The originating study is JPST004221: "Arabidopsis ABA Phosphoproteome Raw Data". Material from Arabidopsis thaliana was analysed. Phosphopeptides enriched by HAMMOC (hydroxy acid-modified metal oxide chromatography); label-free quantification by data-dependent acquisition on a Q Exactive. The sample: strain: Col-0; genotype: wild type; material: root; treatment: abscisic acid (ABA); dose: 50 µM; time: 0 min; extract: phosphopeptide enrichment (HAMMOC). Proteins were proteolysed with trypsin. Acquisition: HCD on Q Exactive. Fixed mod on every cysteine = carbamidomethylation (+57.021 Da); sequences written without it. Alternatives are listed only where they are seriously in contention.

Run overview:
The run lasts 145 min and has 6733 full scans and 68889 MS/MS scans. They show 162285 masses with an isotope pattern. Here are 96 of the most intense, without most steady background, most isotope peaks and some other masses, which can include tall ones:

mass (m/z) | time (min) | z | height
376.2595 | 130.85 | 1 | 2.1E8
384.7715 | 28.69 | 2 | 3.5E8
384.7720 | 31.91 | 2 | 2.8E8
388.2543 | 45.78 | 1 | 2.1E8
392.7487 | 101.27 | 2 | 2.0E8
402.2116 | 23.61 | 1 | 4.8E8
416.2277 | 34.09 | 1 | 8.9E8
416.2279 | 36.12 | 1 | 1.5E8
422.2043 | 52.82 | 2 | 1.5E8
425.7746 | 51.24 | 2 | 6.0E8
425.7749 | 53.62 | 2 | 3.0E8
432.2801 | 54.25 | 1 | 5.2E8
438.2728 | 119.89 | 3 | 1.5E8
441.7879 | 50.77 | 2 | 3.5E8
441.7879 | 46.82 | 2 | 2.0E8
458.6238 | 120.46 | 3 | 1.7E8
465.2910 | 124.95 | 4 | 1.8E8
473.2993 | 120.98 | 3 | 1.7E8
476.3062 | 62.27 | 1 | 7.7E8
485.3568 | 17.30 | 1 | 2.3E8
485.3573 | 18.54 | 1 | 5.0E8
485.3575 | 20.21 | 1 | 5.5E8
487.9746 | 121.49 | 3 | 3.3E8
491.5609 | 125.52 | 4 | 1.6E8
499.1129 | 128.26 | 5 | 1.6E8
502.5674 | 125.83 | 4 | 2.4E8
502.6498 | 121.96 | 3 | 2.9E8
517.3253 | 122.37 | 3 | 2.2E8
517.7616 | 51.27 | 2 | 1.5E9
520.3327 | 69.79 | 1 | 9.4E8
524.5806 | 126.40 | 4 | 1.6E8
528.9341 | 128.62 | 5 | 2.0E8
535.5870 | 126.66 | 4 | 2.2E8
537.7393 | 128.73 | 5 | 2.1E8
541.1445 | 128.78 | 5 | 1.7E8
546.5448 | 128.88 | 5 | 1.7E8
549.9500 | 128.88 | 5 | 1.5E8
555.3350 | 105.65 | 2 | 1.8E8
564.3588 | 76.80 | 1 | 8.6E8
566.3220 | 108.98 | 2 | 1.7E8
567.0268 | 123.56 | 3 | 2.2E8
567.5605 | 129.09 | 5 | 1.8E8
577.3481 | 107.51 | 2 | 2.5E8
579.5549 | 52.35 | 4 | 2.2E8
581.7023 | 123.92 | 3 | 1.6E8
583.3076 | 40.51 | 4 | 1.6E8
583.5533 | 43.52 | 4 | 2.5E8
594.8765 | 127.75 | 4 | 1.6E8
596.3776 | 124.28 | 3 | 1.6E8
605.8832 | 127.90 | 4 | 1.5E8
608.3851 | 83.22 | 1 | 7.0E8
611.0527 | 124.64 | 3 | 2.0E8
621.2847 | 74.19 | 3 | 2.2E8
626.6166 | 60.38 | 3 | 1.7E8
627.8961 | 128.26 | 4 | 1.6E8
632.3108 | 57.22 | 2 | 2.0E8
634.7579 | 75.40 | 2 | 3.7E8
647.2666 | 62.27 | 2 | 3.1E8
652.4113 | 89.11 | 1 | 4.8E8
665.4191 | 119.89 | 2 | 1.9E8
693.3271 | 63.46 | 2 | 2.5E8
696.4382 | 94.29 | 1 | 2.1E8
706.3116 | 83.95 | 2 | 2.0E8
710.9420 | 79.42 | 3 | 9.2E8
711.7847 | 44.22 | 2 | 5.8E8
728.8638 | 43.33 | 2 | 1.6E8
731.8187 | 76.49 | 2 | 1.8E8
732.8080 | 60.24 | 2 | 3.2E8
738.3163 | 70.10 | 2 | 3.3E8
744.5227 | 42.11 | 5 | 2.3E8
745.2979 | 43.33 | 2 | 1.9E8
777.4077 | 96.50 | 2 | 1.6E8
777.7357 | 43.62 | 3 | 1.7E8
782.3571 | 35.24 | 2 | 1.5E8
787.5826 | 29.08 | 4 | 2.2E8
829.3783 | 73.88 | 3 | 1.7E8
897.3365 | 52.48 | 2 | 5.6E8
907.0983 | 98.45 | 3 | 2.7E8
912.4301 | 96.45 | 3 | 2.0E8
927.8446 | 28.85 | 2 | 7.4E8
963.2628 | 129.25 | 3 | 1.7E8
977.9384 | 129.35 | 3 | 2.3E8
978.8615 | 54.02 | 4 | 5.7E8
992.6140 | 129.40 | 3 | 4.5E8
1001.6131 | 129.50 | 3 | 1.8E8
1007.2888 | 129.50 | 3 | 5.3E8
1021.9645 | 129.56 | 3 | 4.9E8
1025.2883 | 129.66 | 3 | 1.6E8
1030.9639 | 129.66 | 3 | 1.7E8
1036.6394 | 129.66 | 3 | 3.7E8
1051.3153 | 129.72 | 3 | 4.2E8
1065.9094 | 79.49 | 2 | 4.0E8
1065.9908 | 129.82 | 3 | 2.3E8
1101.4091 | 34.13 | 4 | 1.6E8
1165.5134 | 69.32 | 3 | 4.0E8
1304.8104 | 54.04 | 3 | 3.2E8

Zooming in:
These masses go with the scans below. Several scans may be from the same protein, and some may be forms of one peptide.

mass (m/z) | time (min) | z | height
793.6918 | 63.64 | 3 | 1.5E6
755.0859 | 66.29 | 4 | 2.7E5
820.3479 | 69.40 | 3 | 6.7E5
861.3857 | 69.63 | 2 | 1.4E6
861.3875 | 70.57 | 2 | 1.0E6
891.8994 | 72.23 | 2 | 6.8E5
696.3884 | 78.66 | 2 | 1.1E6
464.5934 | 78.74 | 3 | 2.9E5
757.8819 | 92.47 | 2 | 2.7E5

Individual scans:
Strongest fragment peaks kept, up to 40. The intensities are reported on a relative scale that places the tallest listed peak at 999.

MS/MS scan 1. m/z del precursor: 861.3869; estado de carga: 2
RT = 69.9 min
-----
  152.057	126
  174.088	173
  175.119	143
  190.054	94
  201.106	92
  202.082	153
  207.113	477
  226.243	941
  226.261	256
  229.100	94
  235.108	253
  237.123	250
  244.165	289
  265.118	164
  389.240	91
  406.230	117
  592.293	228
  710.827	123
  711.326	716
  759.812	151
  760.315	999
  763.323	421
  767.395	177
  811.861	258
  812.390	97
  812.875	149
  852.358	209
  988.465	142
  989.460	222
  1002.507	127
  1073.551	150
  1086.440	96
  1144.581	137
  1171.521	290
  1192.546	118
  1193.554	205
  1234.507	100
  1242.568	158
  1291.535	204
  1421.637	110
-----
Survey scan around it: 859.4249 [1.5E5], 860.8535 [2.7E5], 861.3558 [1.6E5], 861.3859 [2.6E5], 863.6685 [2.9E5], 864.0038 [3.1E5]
Annotation:
406.230: y(4)
592.293: y(6)
1171.521: y(11)
1242.568: y(12)
265.118: b(2)
1002.507: y(10)-H3PO4
1073.551: y(11)-H3PO4
1144.581: y(12)-H3PO4
237.123: a(2)
812.390: precursor-H3PO4^2
Proposed peptide: TYNTAADS[+79.9663]LLGETSAK (high, 90%)

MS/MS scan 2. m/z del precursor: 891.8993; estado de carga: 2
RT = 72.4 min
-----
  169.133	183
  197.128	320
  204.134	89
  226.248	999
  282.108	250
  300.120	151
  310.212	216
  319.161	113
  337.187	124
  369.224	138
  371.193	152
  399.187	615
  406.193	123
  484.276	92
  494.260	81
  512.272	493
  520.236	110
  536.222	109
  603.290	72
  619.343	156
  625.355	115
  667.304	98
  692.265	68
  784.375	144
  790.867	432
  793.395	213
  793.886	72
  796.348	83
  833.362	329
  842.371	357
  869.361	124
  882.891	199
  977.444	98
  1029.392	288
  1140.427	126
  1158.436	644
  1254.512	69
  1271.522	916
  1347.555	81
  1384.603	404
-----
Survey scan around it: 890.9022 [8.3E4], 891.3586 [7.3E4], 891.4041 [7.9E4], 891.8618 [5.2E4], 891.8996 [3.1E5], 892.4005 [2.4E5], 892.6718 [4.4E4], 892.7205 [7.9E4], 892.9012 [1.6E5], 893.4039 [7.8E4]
Annotation:
204.134: y(2)
319.161: y(3)
406.193: y(4)
520.236: y(5)
667.304: y(6)
869.361: y(8)
1029.392: y(9)
1158.436: y(10)
1271.522: y(11)
1384.603: y(12)
790.867: y(14)^2
300.120: b(3)
399.187: b(4)
512.272: b(5)
625.355: b(6)
1140.427: y(10)-H2O
282.108: b(3)-H2O
494.260: b(5)-H2O
371.193: a(4)
484.276: a(5)
882.891: precursor-H2O^2
169.133: internal PV-CO
197.128: internal PV
310.212: internal PVI
Proposed peptide: DSPVIIECSDFNSN[+0.9840]GK (very high, 98%)

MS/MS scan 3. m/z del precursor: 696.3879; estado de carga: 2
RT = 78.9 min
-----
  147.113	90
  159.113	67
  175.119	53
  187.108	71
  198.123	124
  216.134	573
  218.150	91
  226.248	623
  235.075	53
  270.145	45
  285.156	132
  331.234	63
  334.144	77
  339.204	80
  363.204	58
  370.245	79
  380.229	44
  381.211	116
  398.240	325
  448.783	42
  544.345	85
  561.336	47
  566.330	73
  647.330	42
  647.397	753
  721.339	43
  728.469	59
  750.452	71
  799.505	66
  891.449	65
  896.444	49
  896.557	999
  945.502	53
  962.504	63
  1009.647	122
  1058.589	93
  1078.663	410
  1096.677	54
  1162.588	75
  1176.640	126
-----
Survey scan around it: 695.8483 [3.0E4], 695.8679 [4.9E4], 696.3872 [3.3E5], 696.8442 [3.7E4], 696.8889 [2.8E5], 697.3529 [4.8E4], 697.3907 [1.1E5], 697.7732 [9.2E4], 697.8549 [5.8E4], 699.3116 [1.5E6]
Annotation:
147.113: y(1)
218.150: y(2)
331.234: y(3)
544.345: y(5)
728.469: y(7)
799.505: y(8)
896.557: y(9)
448.783: y(9)^2
1009.647: y(10)
1176.640: y(11)
216.134: b(2)
1078.663: y(11)-H3PO4
198.123: b(2)-H2O
285.156: b(3)-H3PO4
398.240: b(4)-H3PO4
566.330: b(6)-H3PO4
750.452: b(8)-H3PO4
647.397: precursor-H3PO4^2
Proposed peptide: SKS[+79.9663]LPAAINVLAK (very high, 98%)

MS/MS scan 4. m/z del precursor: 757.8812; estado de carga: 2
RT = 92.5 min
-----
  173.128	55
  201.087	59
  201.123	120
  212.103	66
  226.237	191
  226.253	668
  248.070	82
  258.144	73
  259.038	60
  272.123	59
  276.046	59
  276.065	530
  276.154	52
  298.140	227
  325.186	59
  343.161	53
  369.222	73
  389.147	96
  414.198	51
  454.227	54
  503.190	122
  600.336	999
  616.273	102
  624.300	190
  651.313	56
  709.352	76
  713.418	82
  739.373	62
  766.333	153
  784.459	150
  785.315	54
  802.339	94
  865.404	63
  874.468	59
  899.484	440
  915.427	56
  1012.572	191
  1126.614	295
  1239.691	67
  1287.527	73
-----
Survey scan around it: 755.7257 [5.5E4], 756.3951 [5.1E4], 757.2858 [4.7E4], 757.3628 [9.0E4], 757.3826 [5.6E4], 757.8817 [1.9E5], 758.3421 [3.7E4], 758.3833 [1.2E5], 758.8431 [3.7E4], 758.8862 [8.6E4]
Annotation:
276.154: y(2)
600.336: y(5)
713.418: y(6)
784.459: y(7)
899.484: y(8)
1012.572: y(9)
1126.614: y(10)
1239.691: y(11)
276.065: b(2)
389.147: b(3)
503.190: b(4)
616.273: b(5)
802.339: b(7)
915.427: b(8)
258.144: y(2)-H2O
785.315: b(7)-NH3
248.070: a(2)
212.103: internal PN
325.186: internal IPN
343.161: internal NLD
414.198: internal NLDA
454.227: internal PNIE
Proposed peptide: DCINLDAIPNIEK (very high, 99%)

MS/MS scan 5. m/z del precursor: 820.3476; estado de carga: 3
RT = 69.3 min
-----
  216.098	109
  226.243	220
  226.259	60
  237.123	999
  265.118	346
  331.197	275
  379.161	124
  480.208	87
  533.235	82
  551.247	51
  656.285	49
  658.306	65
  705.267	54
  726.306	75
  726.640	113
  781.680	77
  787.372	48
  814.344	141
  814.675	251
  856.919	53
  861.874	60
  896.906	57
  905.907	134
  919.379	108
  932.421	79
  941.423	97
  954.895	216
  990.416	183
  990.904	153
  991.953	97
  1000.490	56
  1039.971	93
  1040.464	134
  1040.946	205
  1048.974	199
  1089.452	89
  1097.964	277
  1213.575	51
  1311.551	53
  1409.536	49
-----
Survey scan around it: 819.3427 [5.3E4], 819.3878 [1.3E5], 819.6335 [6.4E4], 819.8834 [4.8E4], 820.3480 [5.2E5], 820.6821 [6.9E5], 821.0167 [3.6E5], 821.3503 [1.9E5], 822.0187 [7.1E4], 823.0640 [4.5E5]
Annotation:
331.197: y(3)
1409.536: y(12)
705.267: y(12)^2
861.874: y(15)^2
919.379: y(16)^2
954.895: y(17)^2
990.416: y(18)^2
1040.946: y(19)^2
1097.964: y(20)^2
265.118: b(2)
379.161: b(3)
480.208: b(4)
551.247: b(5)
658.306: y(6)-H3PO4
1311.551: y(12)-H3PO4
905.907: y(17)-H3PO4^2
941.423: y(18)-H3PO4^2
991.953: y(19)-H3PO4^2
1048.974: y(20)-H3PO4^2
1089.452: y(20)-NH3^2
533.235: b(5)-H2O
237.123: a(2)
814.344: precursor-H2O^3
814.675: precursor-NH3^3
216.098: internal NT
Proposed peptide: TYNTAADSLLGETS[+79.9663]AKS[+79.9663]EEPSK (low, 55%) / TYNTAADSLLGET[+79.9663]SAKS[+79.9663]EEPSK (very low, 30%)

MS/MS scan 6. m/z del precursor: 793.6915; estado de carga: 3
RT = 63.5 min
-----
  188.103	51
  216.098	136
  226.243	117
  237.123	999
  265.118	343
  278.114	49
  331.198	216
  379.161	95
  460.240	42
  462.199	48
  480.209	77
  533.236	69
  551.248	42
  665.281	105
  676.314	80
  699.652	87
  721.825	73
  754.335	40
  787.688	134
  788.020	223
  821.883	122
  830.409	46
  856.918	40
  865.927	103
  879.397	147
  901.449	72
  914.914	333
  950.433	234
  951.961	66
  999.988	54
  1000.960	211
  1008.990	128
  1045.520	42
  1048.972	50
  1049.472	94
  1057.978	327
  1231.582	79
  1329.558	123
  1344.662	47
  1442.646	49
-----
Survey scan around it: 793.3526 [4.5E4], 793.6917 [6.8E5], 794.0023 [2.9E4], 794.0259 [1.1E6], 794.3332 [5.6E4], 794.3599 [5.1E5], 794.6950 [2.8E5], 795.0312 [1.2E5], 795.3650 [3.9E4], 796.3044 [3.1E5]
Annotation:
331.198: y(3)
460.240: y(4)
676.314: y(6)
1329.558: y(12)
665.281: y(12)^2
1442.646: y(13)
721.825: y(13)^2
821.883: y(15)^2
879.397: y(16)^2
914.914: y(17)^2
950.433: y(18)^2
1000.960: y(19)^2
1057.978: y(20)^2
265.118: b(2)
379.161: b(3)
480.209: b(4)
551.248: b(5)
1045.520: y(10)-H3PO4
1231.582: y(12)-H3PO4
1344.662: y(13)-H3PO4
830.409: y(16)-H3PO4^2
865.927: y(17)-H3PO4^2
901.449: y(18)-H3PO4^2
951.961: y(19)-H3PO4^2
1008.990: y(20)-H3PO4^2
1048.972: y(20)-H2O^2
1049.472: y(20)-NH3^2
462.199: b(4)-H2O
533.236: b(5)-H2O
237.123: a(2)
787.688: precursor-H2O^3
788.020: precursor-NH3^3
188.103: internal NT-CO
216.098: internal NT
278.114: internal YN
Proposed peptide: TYNTAADSLLGETS[+79.9663]AKSEEPSK (moderate, 70%) / TYNTAADSLLGET[+79.9663]SAKSEEPSK (very low, 25%)

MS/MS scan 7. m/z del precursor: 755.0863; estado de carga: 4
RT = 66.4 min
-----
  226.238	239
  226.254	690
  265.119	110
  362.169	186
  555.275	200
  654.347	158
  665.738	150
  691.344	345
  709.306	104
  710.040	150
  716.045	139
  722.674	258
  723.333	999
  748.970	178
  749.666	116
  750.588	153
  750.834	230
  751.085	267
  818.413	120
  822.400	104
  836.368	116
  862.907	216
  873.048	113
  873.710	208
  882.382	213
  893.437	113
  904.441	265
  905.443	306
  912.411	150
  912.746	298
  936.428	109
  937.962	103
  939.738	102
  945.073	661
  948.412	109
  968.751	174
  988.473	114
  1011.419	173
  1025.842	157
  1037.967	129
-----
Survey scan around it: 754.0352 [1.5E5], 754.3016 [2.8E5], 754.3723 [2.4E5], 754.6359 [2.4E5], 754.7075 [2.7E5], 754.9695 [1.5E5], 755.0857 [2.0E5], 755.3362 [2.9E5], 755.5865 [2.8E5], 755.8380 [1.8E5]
Annotation:
723.333: y(6)
362.169: y(6)^2
822.400: y(7)
893.437: y(8)
862.907: y(15)^2
873.048: y(22)^3
945.073: y(24)^3
968.751: y(25)^3
988.473: y(18)-H3PO4^2
750.588: precursor-H2O^4
750.834: precursor-NH3^4
751.085: precursor-NH3^4 isotope
Proposed peptide: LASENEYHPAT[+79.9663]PSEKDQFAVPYSDNK (moderate, 80%)

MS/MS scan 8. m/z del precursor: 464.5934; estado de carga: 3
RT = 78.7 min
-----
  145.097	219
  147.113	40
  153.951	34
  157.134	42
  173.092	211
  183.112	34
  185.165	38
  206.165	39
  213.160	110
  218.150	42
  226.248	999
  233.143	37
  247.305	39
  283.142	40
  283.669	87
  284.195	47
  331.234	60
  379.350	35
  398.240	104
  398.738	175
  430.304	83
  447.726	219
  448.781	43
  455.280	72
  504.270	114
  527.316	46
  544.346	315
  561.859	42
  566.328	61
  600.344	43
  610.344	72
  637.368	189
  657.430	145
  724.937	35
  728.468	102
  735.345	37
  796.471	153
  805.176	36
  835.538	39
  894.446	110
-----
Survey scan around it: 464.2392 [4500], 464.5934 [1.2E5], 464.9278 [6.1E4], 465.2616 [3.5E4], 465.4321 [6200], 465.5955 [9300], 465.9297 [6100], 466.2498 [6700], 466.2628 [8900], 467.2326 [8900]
Same neutral mass as scan 3, in a different charge state and at about the same time. The peaks in common include scan 3's y(1), y(2), y(3), y(5), y(7) and y(9)^2.
Annotation:
147.113: y(1)
218.150: y(2)
331.234: y(3)
430.304: y(4)
544.346: y(5)
657.430: y(6)
728.468: y(7)
448.781: y(9)^2
735.345: b(7)
527.316: y(5)-NH3
398.240: b(4)-H3PO4
566.328: b(6)-H3PO4
283.669: b(6)-H3PO4^2
637.368: b(7)-H3PO4
284.195: internal VLA
Proposed peptide: SKS[+79.9663]LPAAINVLAK (moderate, 65%) / S[+79.9663]KSLPAAINVLAK (very low, 35%)

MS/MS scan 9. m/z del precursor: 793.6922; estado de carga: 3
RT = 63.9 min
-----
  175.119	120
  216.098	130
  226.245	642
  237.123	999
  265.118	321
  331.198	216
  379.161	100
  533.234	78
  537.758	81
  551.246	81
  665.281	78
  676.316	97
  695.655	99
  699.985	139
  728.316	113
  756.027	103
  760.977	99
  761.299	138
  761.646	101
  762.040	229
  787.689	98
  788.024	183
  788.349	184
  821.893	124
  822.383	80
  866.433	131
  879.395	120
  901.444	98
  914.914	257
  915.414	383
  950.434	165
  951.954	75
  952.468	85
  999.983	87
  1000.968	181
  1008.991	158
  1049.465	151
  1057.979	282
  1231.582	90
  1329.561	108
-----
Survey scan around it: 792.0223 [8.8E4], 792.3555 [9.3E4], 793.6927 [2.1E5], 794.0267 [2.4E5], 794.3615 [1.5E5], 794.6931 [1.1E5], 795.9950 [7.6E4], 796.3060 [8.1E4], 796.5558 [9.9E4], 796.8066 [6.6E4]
Annotation:
331.198: y(3)
676.316: y(6)
1329.561: y(12)
665.281: y(12)^2
879.395: y(16)^2
914.914: y(17)^2
950.434: y(18)^2
1057.979: y(20)^2
265.118: b(2)
379.161: b(3)
551.246: b(5)
1231.582: y(12)-H3PO4
901.444: y(18)-H3PO4^2
1008.991: y(20)-H3PO4^2
1049.465: y(20)-NH3^2
533.234: b(5)-H2O
237.123: a(2)
787.689: precursor-H2O^3
788.024: precursor-NH3^3
216.098: internal NT
915.414: y(17)^2 isotope
Proposed peptide: TYNTAADSLLGETS[+79.9663]AKSEEPSK (low, 60%) / TYNTAADSLLGET[+79.9663]SAKSEEPSK (very low, 25%)

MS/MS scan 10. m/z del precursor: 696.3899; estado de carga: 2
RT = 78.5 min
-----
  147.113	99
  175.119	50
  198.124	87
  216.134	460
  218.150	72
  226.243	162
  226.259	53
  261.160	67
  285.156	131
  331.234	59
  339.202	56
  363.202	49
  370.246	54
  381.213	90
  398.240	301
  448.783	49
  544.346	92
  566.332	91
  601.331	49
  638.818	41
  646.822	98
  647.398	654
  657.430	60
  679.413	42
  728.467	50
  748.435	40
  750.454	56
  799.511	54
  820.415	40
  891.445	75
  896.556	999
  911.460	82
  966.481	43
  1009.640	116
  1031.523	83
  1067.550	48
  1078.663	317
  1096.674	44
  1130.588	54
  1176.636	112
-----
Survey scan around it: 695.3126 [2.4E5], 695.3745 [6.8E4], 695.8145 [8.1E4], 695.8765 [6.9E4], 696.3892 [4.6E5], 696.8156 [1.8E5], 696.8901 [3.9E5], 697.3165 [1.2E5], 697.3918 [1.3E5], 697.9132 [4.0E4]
Same precursor as scan 3 and at about the same time. Shared peaks include that scan's y(3), y(5), y(7), y(8), y(9), y(9)^2, y(10) and y(11).
Annotation:
147.113: y(1)
218.150: y(2)
331.234: y(3)
544.346: y(5)
657.430: y(6)
728.467: y(7)
799.511: y(8)
896.556: y(9)
448.783: y(9)^2
1009.640: y(10)
1176.636: y(11)
216.134: b(2)
1078.663: y(11)-H3PO4
198.124: b(2)-H2O
285.156: b(3)-H3PO4
398.240: b(4)-H3PO4
566.332: b(6)-H3PO4
750.454: b(8)-H3PO4
647.398: precursor-H3PO4^2
Proposed peptide: SKS[+79.9663]LPAAINVLAK (high, 95%) / S[+79.9663]KSLPAAINVLAK (very low, 5%)

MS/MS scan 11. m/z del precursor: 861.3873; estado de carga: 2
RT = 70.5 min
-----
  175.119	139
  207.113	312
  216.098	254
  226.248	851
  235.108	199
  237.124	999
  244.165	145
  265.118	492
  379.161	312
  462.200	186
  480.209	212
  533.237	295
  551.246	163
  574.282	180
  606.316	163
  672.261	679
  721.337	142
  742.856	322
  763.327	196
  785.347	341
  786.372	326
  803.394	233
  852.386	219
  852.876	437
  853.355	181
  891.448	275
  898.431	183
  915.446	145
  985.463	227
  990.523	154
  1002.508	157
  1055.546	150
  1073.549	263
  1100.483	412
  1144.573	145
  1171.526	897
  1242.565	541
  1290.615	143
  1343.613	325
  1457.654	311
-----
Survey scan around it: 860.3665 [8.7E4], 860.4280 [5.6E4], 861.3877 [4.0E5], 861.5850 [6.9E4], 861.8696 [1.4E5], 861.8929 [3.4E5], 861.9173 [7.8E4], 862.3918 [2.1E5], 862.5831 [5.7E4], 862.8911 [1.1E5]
Same precursor as scan 1. A modification may sit on another residue here, which would move the fragments between the two sites. The peaks in common include scan 1's b(2), y(11) and y(12).
Annotation:
672.261: y(6)
785.347: y(7)
898.431: y(8)
985.463: y(9)
1100.483: y(10)
1171.526: y(11)
1242.565: y(12)
1343.613: y(13)
1457.654: y(14)
265.118: b(2)
379.161: b(3)
480.209: b(4)
551.246: b(5)
574.282: y(6)-H3PO4
1002.508: y(10)-H3PO4
1073.549: y(11)-H3PO4
462.200: b(4)-H2O
533.237: b(5)-H2O
237.124: a(2)
852.386: precursor-H2O^2
852.876: precursor-NH3^2
216.098: internal NT
Proposed peptide: TYNTAADSLLGETS[+79.9663]AK (moderate, 75%) / TYNTAADSLLGET[+79.9663]SAK (very low, 20%)

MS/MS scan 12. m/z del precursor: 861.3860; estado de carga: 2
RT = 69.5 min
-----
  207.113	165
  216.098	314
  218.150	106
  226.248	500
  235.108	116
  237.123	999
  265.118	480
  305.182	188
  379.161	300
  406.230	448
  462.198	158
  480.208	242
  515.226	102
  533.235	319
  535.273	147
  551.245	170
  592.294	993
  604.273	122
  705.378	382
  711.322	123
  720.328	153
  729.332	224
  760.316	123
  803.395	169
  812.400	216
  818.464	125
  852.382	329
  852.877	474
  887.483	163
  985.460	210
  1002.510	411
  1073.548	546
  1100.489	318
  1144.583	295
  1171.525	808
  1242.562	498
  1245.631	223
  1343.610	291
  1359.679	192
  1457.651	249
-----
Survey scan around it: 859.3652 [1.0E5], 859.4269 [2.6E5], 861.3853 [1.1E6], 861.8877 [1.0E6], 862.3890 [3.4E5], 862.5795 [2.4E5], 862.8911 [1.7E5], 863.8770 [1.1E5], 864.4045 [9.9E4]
Same precursor as scan 1 and at about the same time. Recurring here: scan 1's b(2), y(4), y(6), y(11) and y(12).
Annotation:
218.150: y(2)
305.182: y(3)
406.230: y(4)
535.273: y(5)
592.294: y(6)
705.378: y(7)
818.464: y(8)
985.460: y(9)
1100.489: y(10)
1171.525: y(11)
1242.562: y(12)
1343.610: y(13)
1457.651: y(14)
729.332: y(14)^2
265.118: b(2)
379.161: b(3)
480.208: b(4)
551.245: b(5)
887.483: y(9)-H3PO4
1002.510: y(10)-H3PO4
1073.548: y(11)-H3PO4
1144.583: y(12)-H3PO4
1245.631: y(13)-H3PO4
1359.679: y(14)-H3PO4
720.328: y(14)-H2O^2
462.198: b(4)-H2O
533.235: b(5)-H2O
604.273: b(6)-H2O
237.123: a(2)
812.400: precursor-H3PO4^2
852.382: precursor-H2O^2
852.877: precursor-NH3^2
216.098: internal NT
Proposed peptide: TYNTAADS[+79.9663]LLGETSAK (very high, 99%)

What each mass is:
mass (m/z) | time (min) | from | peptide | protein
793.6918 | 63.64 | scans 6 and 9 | TYNTAADSLLGETS[+79.9663]AKSEEPSK (site uncertain) | NOP5-2
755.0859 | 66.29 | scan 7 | LASENEYHPAT[+79.9663]PSEKDQFAVPYSDNK (uncertain) | Protein BONZAI 1 (A0A5S9YGD6), if the peptide is right
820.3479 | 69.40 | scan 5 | TYNTAADSLLGETS[+79.9663]AKS[+79.9663]EEPSK (site uncertain) | NOP5-2
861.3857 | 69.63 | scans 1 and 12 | TYNTAADS[+79.9663]LLGETSAK | NOP5-2
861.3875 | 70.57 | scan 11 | TYNTAADSLLGETS[+79.9663]AK (site uncertain) | NOP5-2
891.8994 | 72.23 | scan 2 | DSPVIIECSDFNSN[+0.9840]GK | Protein BONZAI 1 (A0A5S9YGD6)
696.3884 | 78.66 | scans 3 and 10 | SKS[+79.9663]LPAAINVLAK | At5g45510
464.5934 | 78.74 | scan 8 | SKS[+79.9663]LPAAINVLAK (site uncertain) | At5g45510
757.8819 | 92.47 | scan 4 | DCINLDAIPNIEK | At5g45510

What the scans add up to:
- Scans 1, 5, 6, 9, 11 and 12: 2 peptides of Probable nucleolar protein 5-2 (NOP5-2, Q9MAB3). These scans cover residues 435-456 of its 533 residues.
- Scans 3, 4, 8 and 10: 2 peptides of Probable disease resistance protein At5g45510 (At5g45510, Q8VZC7). These scans cover residues 396-408 and 892-904 of its 1222 residues.